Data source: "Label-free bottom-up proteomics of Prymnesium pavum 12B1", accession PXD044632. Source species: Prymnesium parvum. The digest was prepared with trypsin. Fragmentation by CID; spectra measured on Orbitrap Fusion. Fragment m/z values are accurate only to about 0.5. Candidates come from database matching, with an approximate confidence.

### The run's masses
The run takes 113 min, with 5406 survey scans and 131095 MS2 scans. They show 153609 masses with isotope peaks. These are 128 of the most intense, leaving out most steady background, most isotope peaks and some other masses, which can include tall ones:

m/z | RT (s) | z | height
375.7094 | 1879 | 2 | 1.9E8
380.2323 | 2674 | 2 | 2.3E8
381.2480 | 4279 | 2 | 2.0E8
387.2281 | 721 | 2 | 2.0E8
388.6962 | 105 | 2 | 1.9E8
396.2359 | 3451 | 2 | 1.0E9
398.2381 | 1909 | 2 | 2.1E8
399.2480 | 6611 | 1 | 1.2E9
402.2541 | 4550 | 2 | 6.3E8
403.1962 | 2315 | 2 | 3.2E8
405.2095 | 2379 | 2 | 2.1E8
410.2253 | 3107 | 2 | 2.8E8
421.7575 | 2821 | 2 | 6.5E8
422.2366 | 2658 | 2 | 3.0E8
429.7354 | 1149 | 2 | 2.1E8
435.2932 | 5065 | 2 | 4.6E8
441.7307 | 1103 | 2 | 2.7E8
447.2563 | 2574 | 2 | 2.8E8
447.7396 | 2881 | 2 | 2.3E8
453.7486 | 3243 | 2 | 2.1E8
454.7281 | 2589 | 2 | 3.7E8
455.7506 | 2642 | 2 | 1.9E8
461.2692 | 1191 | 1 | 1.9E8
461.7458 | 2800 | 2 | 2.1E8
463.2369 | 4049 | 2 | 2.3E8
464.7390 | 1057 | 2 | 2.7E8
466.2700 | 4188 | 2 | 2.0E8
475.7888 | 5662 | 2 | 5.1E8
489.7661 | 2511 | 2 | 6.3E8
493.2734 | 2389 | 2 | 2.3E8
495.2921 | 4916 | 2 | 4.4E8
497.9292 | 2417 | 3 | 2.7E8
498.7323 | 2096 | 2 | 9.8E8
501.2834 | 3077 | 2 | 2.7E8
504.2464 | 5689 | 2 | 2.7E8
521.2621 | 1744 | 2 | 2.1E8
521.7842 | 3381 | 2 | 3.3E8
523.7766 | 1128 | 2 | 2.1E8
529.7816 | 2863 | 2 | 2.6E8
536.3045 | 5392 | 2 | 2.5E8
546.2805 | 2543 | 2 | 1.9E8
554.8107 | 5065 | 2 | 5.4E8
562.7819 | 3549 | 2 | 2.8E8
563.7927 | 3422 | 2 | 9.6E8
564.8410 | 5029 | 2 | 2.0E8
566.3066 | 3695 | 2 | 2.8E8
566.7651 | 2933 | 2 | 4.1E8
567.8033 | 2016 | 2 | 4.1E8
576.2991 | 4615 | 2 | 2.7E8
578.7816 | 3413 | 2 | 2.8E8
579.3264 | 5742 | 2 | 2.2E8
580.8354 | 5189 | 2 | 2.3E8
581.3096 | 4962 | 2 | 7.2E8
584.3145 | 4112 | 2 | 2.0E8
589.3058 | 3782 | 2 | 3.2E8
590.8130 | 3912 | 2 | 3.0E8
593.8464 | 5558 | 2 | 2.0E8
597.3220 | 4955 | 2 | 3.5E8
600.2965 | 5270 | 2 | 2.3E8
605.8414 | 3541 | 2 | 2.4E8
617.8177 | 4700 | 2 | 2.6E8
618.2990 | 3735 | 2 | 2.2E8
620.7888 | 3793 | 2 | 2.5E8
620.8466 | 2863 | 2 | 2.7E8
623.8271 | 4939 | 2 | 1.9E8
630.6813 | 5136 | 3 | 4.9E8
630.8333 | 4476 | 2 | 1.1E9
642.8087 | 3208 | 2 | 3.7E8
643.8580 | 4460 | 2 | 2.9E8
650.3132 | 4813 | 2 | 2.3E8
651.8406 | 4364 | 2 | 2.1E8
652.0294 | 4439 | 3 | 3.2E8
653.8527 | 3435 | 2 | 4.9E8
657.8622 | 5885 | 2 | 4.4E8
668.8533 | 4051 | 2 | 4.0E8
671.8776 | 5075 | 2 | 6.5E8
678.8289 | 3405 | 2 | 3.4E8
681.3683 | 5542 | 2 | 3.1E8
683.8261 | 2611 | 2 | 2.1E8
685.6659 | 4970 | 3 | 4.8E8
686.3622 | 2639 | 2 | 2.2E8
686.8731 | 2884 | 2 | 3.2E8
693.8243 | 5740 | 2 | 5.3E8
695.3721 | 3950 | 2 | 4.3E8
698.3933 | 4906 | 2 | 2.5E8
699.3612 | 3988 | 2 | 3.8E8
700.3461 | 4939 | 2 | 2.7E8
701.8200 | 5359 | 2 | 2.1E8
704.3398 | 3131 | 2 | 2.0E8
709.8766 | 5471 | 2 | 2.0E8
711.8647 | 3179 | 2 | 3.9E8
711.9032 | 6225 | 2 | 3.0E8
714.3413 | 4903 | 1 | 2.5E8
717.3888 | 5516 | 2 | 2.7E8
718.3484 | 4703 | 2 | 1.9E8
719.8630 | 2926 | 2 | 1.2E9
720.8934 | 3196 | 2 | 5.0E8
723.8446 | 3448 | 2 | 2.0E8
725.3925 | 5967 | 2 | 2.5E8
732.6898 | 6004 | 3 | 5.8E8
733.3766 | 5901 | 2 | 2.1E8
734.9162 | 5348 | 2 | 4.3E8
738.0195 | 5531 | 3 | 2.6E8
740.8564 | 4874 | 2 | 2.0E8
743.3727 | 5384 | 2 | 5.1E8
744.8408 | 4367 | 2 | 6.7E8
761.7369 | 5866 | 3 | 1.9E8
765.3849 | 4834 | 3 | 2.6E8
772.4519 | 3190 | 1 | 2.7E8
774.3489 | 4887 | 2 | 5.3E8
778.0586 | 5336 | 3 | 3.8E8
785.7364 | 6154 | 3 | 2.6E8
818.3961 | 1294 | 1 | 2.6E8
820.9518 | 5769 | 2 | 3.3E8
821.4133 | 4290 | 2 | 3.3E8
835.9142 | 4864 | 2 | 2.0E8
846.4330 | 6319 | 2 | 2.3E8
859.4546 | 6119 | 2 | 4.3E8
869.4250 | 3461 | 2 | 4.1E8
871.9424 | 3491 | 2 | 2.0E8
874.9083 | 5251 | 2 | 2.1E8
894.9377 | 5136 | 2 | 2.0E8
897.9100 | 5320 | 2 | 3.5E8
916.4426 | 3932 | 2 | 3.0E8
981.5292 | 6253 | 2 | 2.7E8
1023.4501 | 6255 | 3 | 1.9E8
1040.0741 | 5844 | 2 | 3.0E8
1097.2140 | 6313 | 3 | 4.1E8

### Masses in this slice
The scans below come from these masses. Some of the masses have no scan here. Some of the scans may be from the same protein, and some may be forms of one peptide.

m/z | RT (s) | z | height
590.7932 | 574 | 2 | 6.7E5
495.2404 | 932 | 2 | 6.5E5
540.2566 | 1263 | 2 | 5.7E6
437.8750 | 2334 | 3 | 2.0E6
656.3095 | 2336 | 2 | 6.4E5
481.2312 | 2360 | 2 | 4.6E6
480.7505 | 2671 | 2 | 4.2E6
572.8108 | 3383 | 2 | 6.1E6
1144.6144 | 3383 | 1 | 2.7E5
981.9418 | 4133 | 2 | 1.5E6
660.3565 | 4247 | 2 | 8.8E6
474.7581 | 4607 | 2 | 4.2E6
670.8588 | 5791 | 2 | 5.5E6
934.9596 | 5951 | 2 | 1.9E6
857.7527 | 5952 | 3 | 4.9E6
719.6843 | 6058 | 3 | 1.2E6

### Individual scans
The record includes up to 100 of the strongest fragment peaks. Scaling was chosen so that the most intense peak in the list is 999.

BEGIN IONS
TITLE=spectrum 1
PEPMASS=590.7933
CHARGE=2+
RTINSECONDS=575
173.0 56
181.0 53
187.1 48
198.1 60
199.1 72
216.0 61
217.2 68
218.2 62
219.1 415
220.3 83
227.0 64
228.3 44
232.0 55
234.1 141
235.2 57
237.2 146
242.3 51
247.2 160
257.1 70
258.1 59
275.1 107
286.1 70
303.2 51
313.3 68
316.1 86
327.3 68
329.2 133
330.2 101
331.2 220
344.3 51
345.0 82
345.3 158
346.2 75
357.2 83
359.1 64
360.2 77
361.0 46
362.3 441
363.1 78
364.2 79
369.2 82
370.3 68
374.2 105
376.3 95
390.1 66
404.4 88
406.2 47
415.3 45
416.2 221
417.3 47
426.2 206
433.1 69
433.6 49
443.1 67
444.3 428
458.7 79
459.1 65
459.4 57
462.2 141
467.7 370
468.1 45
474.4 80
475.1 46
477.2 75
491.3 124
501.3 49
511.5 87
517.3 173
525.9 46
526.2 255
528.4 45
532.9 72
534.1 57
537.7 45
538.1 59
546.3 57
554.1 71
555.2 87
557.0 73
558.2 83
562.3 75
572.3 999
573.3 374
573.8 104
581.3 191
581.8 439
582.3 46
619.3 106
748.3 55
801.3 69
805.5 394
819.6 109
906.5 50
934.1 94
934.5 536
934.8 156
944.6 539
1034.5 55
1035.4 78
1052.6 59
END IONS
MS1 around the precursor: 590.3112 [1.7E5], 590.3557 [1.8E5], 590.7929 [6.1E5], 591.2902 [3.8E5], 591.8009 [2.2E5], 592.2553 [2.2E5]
Annotated peaks: 219.1 (a2), 247.2 (b2), 275.1 (y2), 344.3 (y3-H2O), 345.3 (y3-NH3), 362.3 (y3), 376.3 (b3), 415.3 (b4-H2O), 433.1 (b4), 467.7 (y8 2+), 474.4 (y4-NH3), 491.3 (y4), 517.3 (y9 2+), 562.3 (b5), 581.8 (p-H2O 2+), 619.3 (y5), 805.5 (y7), 819.6 (b7), 906.5 (b8), 934.5 (y8), 1034.5 (b9)
Call: FVEGEKESQK
Conf.: very strong
From: Uncharacterized protein (AB1Y20_023197, A0AB34JER7)

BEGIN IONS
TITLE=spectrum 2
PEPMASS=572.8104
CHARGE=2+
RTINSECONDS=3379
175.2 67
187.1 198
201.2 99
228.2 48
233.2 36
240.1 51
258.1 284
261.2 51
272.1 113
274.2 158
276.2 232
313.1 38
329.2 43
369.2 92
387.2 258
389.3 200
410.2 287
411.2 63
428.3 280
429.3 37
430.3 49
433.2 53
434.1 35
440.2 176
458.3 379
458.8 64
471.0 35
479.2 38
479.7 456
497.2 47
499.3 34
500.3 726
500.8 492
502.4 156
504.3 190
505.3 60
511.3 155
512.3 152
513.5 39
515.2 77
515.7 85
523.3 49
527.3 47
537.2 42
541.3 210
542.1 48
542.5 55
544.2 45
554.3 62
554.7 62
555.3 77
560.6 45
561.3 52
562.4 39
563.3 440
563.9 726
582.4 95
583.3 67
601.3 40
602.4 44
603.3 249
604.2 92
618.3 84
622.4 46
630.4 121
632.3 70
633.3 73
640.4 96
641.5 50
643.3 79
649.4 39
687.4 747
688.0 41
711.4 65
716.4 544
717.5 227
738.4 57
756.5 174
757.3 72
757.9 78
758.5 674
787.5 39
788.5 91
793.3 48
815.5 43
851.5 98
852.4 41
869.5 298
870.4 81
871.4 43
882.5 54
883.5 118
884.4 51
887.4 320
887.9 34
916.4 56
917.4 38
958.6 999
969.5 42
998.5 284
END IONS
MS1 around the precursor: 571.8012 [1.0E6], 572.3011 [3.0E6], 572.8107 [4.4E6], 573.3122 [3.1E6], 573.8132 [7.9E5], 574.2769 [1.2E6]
Annotated peaks: 187.1 (b2), 258.1 (b3), 276.2 (y2), 369.2 (b4-H2O), 387.2 (b4), 389.3 (y3), 440.2 (b5-H2O), 458.3 (b5), 479.7 (y9 2+), 497.2 (b6-H2O), 502.4 (y4), 515.2 (b6), 563.9 (p-H2O 2+), 630.4 (y5), 643.3 (b7), 687.4 (y6), 738.4 (b8-H2O), 756.5 (b8), 758.5 (y7), 851.5 (b9-H2O), 869.5 (b9), 870.4 (b9 isotope), 887.4 (y8), 958.6 (y9), 998.5 (b10)
Call: SVAEAGQLLEK
Conf.: very strong
From: Uncharacterized protein (AB1Y20_023197, A0AB34JER7)

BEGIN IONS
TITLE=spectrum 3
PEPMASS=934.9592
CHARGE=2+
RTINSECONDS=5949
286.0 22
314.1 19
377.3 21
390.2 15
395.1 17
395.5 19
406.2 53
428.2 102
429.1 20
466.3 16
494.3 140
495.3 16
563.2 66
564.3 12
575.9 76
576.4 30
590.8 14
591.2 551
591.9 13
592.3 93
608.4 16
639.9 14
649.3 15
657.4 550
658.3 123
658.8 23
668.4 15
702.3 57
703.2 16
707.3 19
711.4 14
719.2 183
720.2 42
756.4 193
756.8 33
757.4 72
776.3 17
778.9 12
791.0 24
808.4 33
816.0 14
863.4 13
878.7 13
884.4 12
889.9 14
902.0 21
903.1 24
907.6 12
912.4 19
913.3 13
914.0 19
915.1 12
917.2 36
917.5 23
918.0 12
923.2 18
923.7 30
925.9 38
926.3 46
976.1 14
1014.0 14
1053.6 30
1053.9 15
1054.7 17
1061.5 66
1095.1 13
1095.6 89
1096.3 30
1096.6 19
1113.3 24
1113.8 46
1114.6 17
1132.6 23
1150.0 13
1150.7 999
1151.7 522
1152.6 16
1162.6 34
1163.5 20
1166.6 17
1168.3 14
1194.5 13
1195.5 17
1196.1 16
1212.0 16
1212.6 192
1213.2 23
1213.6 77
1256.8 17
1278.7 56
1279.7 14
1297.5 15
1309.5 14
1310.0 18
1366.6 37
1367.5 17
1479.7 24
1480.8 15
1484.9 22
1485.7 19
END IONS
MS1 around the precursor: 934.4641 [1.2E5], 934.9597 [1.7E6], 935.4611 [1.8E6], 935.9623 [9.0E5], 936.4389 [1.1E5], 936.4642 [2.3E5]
Annotated peaks: 808.4 (b7), 925.9 (p-H2O 2+), 1061.5 (y9), 1366.6 (y12), 1367.5 (y12 isotope), 1479.7 (y13), 1480.8 (y13 isotope)
Call: M(ox)EILGFTPEQQASVFR
Conf.: strong
From: Uncharacterized protein (AB1Y20_023197, A0AB34JER7)

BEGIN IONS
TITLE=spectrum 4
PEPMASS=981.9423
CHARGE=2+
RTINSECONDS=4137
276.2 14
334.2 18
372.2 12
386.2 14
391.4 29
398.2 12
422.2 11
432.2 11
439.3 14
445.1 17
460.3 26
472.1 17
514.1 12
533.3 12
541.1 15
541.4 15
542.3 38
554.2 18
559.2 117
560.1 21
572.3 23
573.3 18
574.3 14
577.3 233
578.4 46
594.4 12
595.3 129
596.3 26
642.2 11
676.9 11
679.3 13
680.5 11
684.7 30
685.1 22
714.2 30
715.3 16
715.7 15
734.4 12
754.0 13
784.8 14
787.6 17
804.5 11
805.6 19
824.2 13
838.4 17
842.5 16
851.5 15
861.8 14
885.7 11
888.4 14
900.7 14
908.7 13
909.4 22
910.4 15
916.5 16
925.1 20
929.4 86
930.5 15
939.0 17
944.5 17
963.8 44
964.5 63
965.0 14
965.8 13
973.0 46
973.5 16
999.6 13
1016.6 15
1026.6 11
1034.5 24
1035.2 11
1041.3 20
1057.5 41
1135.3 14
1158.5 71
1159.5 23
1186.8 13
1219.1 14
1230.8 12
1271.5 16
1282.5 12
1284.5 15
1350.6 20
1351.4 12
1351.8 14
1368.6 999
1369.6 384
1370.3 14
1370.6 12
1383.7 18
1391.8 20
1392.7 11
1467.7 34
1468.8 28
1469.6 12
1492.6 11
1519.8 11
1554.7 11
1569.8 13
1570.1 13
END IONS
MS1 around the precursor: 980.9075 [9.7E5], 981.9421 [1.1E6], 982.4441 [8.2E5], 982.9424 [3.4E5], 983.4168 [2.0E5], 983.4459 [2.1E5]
Annotated peaks: 391.4 (y3), 577.3 (b6-H2O), 578.4 (b6-H2O isotope), 595.3 (b6), 596.3 (b6 isotope), 684.7 (y11 2+), 714.2 (y5), 715.3 (y5 isotope), 929.4 (y7), 930.5 (y7 isotope), 973.0 (p-H2O 2+), 1034.5 (b10), 1057.5 (y8), 1158.5 (y9), 1159.5 (y9 isotope), 1368.6 (y11), 1369.6 (y11 isotope), 1391.8 (b13-H2O), 1467.7 (y12), 1468.8 (y12 isotope)
Call: GSSYTVPLTQSQC(cam)YDTR
Conf.: very strong
From: Uncharacterized protein (AB1Y20_023197, A0AB34JER7)

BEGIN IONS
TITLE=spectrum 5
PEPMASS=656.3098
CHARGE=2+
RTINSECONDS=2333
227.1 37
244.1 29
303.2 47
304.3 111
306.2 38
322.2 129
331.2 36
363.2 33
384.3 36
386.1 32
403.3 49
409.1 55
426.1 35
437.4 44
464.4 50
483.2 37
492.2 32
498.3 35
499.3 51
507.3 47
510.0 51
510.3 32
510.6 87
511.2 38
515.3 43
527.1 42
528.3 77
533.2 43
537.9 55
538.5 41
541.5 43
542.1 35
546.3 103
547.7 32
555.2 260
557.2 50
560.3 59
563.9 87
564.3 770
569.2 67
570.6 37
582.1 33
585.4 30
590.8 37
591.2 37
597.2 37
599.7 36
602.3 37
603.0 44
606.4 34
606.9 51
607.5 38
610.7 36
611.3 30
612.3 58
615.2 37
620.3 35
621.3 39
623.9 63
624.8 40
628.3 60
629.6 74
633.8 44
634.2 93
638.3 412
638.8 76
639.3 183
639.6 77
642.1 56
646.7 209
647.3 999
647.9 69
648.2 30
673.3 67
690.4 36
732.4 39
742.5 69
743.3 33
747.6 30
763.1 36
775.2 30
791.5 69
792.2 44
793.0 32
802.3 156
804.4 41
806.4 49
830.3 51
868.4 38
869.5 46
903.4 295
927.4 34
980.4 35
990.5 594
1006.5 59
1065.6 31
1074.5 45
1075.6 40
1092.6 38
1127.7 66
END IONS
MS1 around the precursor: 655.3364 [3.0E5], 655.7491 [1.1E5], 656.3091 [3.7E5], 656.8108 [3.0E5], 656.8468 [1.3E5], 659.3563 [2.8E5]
Annotated peaks: 304.3 (b3-H2O), 306.2 (y2), 322.2 (b3), 510.3 (b5), 555.2 (y9-H2O 2+), 564.3 (y9 2+), 639.3 (y5), 647.3 (p-H2O 2+), 673.3 (b6), 802.3 (y6), 903.4 (y7), 990.5 (y8), 1006.5 (b9)
Call: IAHSTYTTMMR
Conf.: very strong
From: Uncharacterized protein (AB1Y20_023197, A0AB34JER7)

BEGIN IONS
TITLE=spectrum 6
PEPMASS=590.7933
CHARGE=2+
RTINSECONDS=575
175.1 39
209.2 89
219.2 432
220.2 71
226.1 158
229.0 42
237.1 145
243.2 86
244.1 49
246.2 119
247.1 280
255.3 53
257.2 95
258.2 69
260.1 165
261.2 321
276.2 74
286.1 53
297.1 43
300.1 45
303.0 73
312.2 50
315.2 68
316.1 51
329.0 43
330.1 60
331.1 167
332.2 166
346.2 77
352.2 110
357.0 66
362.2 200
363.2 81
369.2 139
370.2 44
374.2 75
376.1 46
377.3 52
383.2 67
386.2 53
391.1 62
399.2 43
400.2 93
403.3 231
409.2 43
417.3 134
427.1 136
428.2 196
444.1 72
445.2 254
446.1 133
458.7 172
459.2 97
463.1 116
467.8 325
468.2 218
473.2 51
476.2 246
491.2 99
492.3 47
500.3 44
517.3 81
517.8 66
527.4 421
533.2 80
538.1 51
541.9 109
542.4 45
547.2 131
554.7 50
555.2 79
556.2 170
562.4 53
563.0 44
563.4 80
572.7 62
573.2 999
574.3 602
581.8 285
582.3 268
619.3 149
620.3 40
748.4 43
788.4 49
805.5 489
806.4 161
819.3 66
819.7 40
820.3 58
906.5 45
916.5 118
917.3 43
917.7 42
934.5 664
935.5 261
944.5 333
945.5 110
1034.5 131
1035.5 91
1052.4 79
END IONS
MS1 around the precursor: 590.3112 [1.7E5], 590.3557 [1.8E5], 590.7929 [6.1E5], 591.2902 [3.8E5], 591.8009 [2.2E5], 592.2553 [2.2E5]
The same precursor as scan 1 and at about the same time. Recurring here: scan 1's b9, y3, y4, y5, y7, y8, y8 2+ and y9 2+.
Annotated peaks: 219.2 (a2), 229.0 (b2-H2O), 247.1 (b2), 257.2 (y2-H2O), 362.2 (y3), 376.1 (b3), 403.3 (y7 2+), 467.8 (y8 2+), 473.2 (y4-H2O), 491.2 (y4), 517.3 (y9 2+), 562.4 (b5), 581.8 (p-H2O 2+), 619.3 (y5), 620.3 (y5 isotope), 748.4 (y6), 788.4 (y7-NH3), 805.5 (y7), 806.4 (y7 isotope), 819.3 (b7), 906.5 (b8), 916.5 (y8-H2O), 934.5 (y8), 935.5 (y8 isotope), 1034.5 (b9), 1035.5 (b9 isotope)
Call: FVEGEKESQK
Conf.: very strong
From: Uncharacterized protein (AB1Y20_023197, A0AB34JER7)

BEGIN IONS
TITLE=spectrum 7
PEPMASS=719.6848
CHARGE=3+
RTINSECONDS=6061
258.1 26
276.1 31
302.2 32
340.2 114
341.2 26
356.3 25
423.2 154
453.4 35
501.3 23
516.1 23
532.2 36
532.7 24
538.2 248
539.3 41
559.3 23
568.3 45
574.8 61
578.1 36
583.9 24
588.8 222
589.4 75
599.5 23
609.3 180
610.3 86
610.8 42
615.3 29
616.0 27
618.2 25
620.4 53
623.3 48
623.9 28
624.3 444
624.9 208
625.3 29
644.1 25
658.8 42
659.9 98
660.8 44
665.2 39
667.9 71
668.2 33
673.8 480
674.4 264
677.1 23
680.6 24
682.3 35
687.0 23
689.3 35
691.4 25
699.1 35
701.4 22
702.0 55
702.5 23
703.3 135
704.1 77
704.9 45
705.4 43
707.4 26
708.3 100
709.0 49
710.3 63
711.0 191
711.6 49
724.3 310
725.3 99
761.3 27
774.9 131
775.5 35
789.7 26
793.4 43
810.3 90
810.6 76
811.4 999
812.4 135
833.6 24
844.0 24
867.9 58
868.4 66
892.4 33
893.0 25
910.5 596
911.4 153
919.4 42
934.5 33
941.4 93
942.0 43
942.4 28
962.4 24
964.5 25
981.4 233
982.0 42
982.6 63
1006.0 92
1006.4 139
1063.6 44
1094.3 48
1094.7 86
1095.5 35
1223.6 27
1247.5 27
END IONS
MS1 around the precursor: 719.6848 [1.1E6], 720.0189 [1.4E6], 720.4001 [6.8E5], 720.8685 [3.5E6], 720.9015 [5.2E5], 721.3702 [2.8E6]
Annotated peaks: 258.1 (y2-H2O), 276.1 (y2), 423.2 (y3), 532.2 (b10 2+), 538.2 (y4), 539.3 (y4 isotope), 568.3 (b5), 588.8 (b11 2+), 609.3 (y5), 610.3 (y5 isotope), 624.3 (b12 2+), 659.9 (y12-H2O 2+), 673.8 (b13 2+), 708.3 (b14-H2O 2+ or y13-H2O 2+), 724.3 (y6 or b7), 774.9 (b15 2+), 810.3 (b16 2+), 811.4 (y7), 812.4 (y7 isotope), 867.9 (b17 2+), 910.5 (y8), 911.4 (y8 isotope), 934.5 (b9), 941.4 (b18 2+), 981.4 (y9), 1006.4 (b19 2+), 1063.6 (b10), 1223.6 (y11)
Call: FHAPDGVPLELAVSDADFEK
Conf.: very strong
From: Uncharacterized protein (AB1Y20_023197, A0AB34JER7)

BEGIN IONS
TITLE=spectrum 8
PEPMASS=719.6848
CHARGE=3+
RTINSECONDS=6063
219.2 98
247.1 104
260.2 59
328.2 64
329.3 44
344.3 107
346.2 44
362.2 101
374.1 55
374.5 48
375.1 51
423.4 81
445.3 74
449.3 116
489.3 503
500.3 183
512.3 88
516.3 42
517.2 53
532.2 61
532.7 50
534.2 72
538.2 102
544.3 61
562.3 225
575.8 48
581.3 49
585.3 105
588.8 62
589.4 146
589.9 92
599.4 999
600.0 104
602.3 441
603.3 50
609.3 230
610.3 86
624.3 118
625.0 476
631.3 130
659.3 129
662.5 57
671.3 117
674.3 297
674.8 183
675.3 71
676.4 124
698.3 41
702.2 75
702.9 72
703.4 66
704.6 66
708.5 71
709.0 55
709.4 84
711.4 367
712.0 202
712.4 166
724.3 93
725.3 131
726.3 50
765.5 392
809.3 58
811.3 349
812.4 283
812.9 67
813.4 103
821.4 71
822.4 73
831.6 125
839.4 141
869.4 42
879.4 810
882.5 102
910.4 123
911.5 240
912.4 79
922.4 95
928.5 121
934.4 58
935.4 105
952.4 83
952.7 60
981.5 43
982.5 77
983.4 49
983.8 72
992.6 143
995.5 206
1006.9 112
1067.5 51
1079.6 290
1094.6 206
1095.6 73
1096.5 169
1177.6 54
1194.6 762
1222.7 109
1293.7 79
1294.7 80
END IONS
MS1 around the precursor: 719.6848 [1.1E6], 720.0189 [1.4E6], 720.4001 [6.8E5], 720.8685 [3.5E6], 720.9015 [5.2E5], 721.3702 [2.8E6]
The same precursor as scan 7 and at about the same time. Recurring here: that scan's b12 2+, b13 2+, y3, y4, y5, y7, y8 and y9.
Annotated peaks: 328.2 (a3), 423.4 (y3), 532.2 (b10 2+), 538.2 (y4), 588.8 (b11 2+), 609.3 (y5), 610.3 (y5 isotope), 624.3 (b12 2+), 674.3 (b13 2+), 724.3 (y6 or b7), 811.3 (y7), 821.4 (b8), 910.4 (y8), 934.4 (b9), 981.5 (y9), 1094.6 (y10), 1095.6 (y10 isotope)
Call: FHAPDGVPLELAVSDADFEK
Conf.: very strong
From: Uncharacterized protein (AB1Y20_023197, A0AB34JER7)

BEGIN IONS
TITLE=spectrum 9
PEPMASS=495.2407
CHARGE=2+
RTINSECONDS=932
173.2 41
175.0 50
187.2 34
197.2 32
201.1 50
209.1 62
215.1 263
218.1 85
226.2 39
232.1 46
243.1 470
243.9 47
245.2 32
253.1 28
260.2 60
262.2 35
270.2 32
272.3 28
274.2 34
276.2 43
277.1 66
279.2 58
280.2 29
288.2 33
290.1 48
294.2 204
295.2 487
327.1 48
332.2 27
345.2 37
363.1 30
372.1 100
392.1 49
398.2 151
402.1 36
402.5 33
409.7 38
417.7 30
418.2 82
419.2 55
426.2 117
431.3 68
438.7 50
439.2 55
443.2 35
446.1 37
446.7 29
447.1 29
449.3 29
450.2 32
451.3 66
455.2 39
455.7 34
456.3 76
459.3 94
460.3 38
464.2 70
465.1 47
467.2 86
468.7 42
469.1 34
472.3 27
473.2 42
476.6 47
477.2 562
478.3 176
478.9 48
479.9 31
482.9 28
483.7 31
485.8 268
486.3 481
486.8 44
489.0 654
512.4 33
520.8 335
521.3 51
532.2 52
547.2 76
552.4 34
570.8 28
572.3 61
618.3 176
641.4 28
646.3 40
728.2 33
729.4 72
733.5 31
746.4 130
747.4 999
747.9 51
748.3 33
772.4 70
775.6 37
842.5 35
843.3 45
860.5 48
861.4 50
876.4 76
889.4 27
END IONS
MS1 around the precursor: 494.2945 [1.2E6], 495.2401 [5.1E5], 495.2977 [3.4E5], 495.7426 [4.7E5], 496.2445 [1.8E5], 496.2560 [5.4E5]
Annotated peaks: 215.1 (a2), 218.1 (y2), 243.1 (b2), 372.1 (b3), 418.2 (y4), 443.2 (b4), 486.3 (p-H2O 2+), 547.2 (y5), 572.3 (b5), 618.3 (y6), 747.4 (y7), 772.4 (b7), 843.3 (b8), 876.4 (y8)
Call: IEEAEAEAK
Conf.: strong
From: Uncharacterized protein (AB1Y20_023197, A0AB34JER7)

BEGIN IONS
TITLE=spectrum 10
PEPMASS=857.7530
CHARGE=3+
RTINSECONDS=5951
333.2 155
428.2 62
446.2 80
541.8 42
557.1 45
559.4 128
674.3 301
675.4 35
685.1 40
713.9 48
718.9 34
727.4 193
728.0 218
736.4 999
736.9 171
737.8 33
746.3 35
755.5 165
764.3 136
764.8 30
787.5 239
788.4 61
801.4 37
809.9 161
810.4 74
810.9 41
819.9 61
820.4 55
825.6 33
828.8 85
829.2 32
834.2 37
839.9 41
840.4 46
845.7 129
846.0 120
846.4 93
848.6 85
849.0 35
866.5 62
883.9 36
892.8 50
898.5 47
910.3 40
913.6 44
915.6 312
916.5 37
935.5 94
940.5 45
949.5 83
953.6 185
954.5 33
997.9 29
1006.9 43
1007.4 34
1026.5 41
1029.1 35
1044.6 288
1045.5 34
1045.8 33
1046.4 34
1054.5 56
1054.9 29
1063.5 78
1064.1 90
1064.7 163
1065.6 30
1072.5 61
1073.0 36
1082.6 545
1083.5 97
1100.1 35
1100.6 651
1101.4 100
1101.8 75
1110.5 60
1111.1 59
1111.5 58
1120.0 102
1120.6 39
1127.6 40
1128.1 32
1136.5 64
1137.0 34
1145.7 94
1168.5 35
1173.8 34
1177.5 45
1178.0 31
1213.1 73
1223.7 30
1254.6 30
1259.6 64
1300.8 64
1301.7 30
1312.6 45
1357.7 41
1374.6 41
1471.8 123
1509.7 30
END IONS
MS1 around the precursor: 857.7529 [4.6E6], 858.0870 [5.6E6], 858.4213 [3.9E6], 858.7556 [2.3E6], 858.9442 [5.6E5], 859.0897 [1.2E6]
Annotated peaks: 333.2 (y3), 428.2 (b4), 446.2 (y4), 559.4 (y5), 674.3 (y6), 675.4 (y6 isotope), 713.9 (b13 2+), 727.4 (y13-H2O 2+), 736.4 (y13 2+), 755.5 (b14-H2O 2+), 764.3 (b14 2+), 787.5 (y7), 788.4 (y7 isotope), 809.9 (y14 2+), 828.8 (b15 2+), 866.5 (b8), 898.5 (y8-NH3), 915.6 (y8), 916.5 (y8 isotope), 935.5 (b9-H2O), 949.5 (b17 2+), 953.6 (b9), 954.5 (b9 isotope), 1029.1 (y18 2+), 1044.6 (y9), 1045.5 (y9 isotope), 1082.6 (b10-H2O), 1100.6 (b10), 1101.4 (b10 isotope), 1120.0 (b20 2+), 1145.7 (y10), 1259.6 (y11), 1312.6 (b12), 1374.6 (y12), 1471.8 (y13), 1509.7 (b14-H2O)
Call: EGIQSTHISFPDNTEQLDLLDAK
Conf.: very strong
From: Uncharacterized protein (AB1Y20_023197, A0AB34JER7)

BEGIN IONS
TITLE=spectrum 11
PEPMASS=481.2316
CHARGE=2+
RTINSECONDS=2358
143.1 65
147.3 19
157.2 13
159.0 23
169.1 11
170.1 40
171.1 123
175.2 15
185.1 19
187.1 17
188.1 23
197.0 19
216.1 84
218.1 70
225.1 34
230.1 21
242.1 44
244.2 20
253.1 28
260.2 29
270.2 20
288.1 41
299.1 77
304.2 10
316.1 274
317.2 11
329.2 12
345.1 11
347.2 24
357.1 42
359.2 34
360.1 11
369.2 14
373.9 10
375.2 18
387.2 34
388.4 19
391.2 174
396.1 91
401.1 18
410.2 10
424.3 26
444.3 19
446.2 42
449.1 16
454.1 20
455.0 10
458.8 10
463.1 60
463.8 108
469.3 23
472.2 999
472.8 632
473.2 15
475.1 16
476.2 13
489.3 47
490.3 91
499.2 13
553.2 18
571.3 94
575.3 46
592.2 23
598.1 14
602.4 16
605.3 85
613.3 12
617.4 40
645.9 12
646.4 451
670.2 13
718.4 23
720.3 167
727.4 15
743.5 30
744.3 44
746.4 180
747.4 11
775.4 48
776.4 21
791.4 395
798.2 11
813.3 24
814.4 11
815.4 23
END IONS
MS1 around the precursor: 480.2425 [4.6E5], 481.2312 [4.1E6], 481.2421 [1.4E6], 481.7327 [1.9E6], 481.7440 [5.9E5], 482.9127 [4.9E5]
Annotated peaks: 218.1 (y2), 316.1 (b2), 347.2 (y3), 359.2 (a3), 387.2 (b3), 446.2 (y4), 472.2 (p-H2O 2+), 575.3 (y5), 646.4 (y6), 744.3 (b6), 775.4 (y7), 776.4 (y7 isotope), 815.4 (b7)
Call: WEAEVEAK
Conf.: very strong
From: Uncharacterized protein (AB1Y20_023197, A0AB34JER7)

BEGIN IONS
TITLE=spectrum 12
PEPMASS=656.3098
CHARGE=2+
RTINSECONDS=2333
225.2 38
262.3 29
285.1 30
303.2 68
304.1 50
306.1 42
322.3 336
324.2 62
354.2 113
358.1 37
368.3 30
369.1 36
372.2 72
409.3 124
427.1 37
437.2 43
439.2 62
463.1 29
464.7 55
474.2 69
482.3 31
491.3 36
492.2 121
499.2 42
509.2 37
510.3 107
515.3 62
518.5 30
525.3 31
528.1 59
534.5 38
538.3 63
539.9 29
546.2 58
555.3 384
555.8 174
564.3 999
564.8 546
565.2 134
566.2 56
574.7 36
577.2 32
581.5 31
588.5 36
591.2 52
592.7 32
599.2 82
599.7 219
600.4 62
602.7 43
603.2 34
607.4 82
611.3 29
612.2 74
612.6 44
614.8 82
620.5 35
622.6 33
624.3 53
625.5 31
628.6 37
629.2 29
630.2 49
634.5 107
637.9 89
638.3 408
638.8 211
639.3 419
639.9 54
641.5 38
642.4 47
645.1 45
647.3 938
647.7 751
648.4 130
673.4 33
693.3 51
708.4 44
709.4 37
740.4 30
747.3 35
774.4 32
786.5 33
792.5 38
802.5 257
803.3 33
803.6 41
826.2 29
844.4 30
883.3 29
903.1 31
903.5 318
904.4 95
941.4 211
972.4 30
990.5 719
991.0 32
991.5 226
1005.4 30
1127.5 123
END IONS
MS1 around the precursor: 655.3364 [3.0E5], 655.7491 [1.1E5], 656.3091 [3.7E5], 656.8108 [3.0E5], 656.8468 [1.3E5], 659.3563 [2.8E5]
The same precursor as scan 5 and at about the same time. Recurring here: scan 5's b5, b6, y2, y5, y6, y7, y8 and y9 2+.
Annotated peaks: 306.1 (y2), 322.3 (b3), 409.3 (b4), 437.2 (y3), 510.3 (b5), 538.3 (y4), 555.3 (y9-H2O 2+), 564.3 (y9 2+), 599.7 (y10 2+), 639.3 (y5), 647.3 (p-H2O 2+), 673.4 (b6), 774.4 (b7), 802.5 (y6), 803.3 (y6 isotope), 903.5 (y7), 904.4 (y7 isotope), 990.5 (y8), 1127.5 (y9)
Call: IAHSTYTTMMR
Conf.: very strong
From: Uncharacterized protein (AB1Y20_023197, A0AB34JER7)

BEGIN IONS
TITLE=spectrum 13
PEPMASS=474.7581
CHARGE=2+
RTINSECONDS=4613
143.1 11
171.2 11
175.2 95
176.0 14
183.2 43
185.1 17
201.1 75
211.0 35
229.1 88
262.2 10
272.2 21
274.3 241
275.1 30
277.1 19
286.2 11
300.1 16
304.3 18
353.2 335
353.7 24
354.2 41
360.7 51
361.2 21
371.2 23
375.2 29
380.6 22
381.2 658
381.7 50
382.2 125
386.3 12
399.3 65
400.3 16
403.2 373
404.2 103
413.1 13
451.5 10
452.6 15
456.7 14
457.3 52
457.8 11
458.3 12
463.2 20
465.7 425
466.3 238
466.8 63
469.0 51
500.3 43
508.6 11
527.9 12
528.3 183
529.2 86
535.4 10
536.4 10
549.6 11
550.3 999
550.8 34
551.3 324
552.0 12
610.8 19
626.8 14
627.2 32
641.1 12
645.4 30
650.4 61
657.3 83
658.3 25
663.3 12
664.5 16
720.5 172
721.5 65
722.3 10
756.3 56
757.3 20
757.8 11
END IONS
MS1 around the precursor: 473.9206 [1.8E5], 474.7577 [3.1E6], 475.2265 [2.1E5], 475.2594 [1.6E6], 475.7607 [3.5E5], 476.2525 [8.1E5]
Annotated peaks: 175.2 (y1), 201.1 (a2), 229.1 (b2), 274.3 (y2), 360.7 (y6 2+), 381.2 (b4-H2O), 399.3 (b4), 400.3 (b4 isotope), 403.2 (y3), 404.2 (y3 isotope), 465.7 (p-H2O 2+), 528.3 (b5-H2O), 529.2 (b5-H2O isotope), 550.3 (y4), 645.4 (y5-H2O), 657.3 (b6-H2O), 658.3 (b6-H2O isotope), 720.5 (y6), 721.5 (y6 isotope), 756.3 (b7-H2O), 757.3 (b7-H2O isotope)
Call: EVGLFEVR
Conf.: very strong
From: Uncharacterized protein (AB1Y20_023197, A0AB34JER7)

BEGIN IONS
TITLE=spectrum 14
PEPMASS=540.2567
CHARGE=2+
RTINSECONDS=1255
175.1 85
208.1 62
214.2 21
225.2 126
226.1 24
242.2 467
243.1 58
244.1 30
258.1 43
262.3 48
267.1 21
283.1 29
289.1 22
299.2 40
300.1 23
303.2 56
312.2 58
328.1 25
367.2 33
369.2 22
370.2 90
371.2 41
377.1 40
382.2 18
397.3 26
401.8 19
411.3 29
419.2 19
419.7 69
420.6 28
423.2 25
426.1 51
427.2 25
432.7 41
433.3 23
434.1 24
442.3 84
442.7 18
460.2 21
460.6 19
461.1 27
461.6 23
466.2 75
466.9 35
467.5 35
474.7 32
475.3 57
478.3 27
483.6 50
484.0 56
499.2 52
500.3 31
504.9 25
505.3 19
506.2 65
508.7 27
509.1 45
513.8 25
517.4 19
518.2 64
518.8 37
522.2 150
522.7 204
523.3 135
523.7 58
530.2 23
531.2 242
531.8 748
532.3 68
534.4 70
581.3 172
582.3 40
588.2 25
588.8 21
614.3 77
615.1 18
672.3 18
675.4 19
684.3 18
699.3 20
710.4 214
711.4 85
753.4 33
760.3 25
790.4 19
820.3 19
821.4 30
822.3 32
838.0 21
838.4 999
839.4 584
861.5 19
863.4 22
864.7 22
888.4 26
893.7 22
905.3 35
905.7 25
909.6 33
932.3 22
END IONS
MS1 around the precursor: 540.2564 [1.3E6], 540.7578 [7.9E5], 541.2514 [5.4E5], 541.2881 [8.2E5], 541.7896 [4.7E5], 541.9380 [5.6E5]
Annotated peaks: 175.1 (y1), 214.2 (a2), 225.2 (b2-NH3), 242.2 (b2), 303.2 (y2), 370.2 (b3), 466.2 (y3), 499.2 (b4), 531.2 (p-H2O 2+), 581.3 (y4), 582.3 (y4 isotope), 614.3 (b5), 615.1 (b5 isotope), 710.4 (y5), 711.4 (y5 isotope), 760.3 (b6-NH3), 838.4 (y6), 839.4 (y6 isotope), 888.4 (b7-NH3)
Call: LQQEDYQR
Conf.: very strong
From: Uncharacterized protein (AB1Y20_023197, A0AB34JER7)

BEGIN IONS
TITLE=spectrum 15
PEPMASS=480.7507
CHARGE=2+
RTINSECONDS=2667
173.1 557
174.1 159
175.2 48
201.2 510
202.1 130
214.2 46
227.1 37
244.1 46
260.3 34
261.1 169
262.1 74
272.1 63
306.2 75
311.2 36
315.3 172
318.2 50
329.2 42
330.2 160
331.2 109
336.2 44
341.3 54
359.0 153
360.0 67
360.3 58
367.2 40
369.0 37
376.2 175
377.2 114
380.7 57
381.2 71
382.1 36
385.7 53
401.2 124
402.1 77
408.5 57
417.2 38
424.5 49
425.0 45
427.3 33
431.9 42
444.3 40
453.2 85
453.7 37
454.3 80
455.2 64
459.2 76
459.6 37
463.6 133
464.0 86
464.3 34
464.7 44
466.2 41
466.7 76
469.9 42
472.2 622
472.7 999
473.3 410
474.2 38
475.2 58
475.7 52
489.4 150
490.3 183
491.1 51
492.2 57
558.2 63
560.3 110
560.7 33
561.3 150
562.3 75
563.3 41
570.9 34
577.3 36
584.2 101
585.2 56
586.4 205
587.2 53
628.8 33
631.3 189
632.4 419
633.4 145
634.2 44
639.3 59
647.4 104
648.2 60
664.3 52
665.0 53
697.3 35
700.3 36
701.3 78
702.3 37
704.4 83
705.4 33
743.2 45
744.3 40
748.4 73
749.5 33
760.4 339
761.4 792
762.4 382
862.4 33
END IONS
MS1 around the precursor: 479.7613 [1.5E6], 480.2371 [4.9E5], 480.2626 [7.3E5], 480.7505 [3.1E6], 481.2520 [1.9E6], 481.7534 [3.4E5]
Annotated peaks: 173.1 (a2), 201.2 (b2), 261.1 (y2), 330.2 (b3), 376.2 (y3), 401.2 (b4), 472.7 (p-NH3 2+), 489.4 (y4), 560.3 (y5), 631.3 (y6), 700.3 (b7), 760.4 (y7)
Call: SLEAALDNK
Conf.: very strong
From: Uncharacterized protein (AB1Y20_023197, A0AB34JER7)

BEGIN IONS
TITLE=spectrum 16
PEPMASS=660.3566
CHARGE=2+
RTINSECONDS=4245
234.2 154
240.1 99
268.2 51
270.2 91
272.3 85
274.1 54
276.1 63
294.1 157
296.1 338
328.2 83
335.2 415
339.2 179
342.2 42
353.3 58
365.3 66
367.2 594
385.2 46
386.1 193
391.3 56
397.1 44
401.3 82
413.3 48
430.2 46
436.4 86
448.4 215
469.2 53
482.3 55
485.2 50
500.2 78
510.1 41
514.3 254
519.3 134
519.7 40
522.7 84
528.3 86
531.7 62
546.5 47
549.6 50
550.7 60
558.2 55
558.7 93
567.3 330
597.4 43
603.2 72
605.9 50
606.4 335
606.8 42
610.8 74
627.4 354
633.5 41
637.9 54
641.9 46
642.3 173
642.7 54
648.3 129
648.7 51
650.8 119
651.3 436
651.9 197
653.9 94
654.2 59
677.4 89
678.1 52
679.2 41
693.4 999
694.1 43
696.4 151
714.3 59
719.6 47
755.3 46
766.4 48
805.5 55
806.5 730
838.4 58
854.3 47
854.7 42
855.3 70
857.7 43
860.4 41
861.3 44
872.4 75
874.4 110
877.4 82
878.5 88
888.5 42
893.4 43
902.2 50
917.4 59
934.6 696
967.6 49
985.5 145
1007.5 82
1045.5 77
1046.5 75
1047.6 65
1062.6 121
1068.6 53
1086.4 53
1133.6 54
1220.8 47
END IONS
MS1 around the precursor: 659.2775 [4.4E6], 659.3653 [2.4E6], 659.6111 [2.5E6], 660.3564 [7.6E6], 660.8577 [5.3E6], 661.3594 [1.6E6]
Annotated peaks: 234.2 (y2), 240.1 (b3-H2O), 335.2 (y3), 386.1 (b4), 448.4 (y4), 514.3 (b5), 519.3 (y5), 567.3 (y11 2+), 606.4 (y6), 610.8 (y12 2+), 627.4 (b6), 651.3 (p-H2O 2+), 693.4 (y7), 696.4 (b7-H2O), 714.3 (b7), 806.5 (y8), 855.3 (b9-NH3), 872.4 (b9), 934.6 (y9), 967.6 (b10-H2O), 985.5 (b10), 1062.6 (y10), 1068.6 (b11-H2O), 1133.6 (y11)
Call: VSAQQLSSALTSK
Conf.: very strong
From: Uncharacterized protein (AB1Y20_023197, A0AB34JER7)

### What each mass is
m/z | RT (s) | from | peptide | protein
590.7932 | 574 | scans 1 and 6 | FVEGEKESQK | Uncharacterized protein (A0AB34JER7)
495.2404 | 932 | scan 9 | IEEAEAEAK | Uncharacterized protein (A0AB34JER7)
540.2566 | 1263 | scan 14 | LQQEDYQR | Uncharacterized protein (A0AB34JER7)
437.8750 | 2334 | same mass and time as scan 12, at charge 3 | IAHSTYTTMMR | Uncharacterized protein (A0AB34JER7)
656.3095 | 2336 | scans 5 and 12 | IAHSTYTTMMR | Uncharacterized protein (A0AB34JER7)
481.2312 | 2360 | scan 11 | WEAEVEAK | Uncharacterized protein (A0AB34JER7)
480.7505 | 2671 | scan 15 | SLEAALDNK | Uncharacterized protein (A0AB34JER7)
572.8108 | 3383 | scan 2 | SVAEAGQLLEK | Uncharacterized protein (A0AB34JER7)
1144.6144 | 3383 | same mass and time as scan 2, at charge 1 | SVAEAGQLLEK | Uncharacterized protein (A0AB34JER7)
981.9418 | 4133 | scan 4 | GSSYTVPLTQSQC(cam)YDTR | Uncharacterized protein (A0AB34JER7)
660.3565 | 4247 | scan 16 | VSAQQLSSALTSK | Uncharacterized protein (A0AB34JER7)
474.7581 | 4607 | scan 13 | EVGLFEVR | Uncharacterized protein (A0AB34JER7)
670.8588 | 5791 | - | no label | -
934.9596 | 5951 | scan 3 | M(ox)EILGFTPEQQASVFR | Uncharacterized protein (A0AB34JER7)
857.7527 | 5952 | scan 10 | EGIQSTHISFPDNTEQLDLLDAK | Uncharacterized protein (A0AB34JER7)
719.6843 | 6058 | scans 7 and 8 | FHAPDGVPLELAVSDADFEK | Uncharacterized protein (A0AB34JER7)

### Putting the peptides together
- Scans 1, 2, 3, 4, 5, 6, 7, 8, 9, 10, 11, 12, 13, 14, 15 and 16: 13 peptides of Uncharacterized protein (AB1Y20_023197, A0AB34JER7). These scans cover residues 38-57, 140-150, 308-323, 336-345, 361-373, 380-396, 475-505, 808-827, 851-858, 924-932 and 953-960 of its 1416 residues.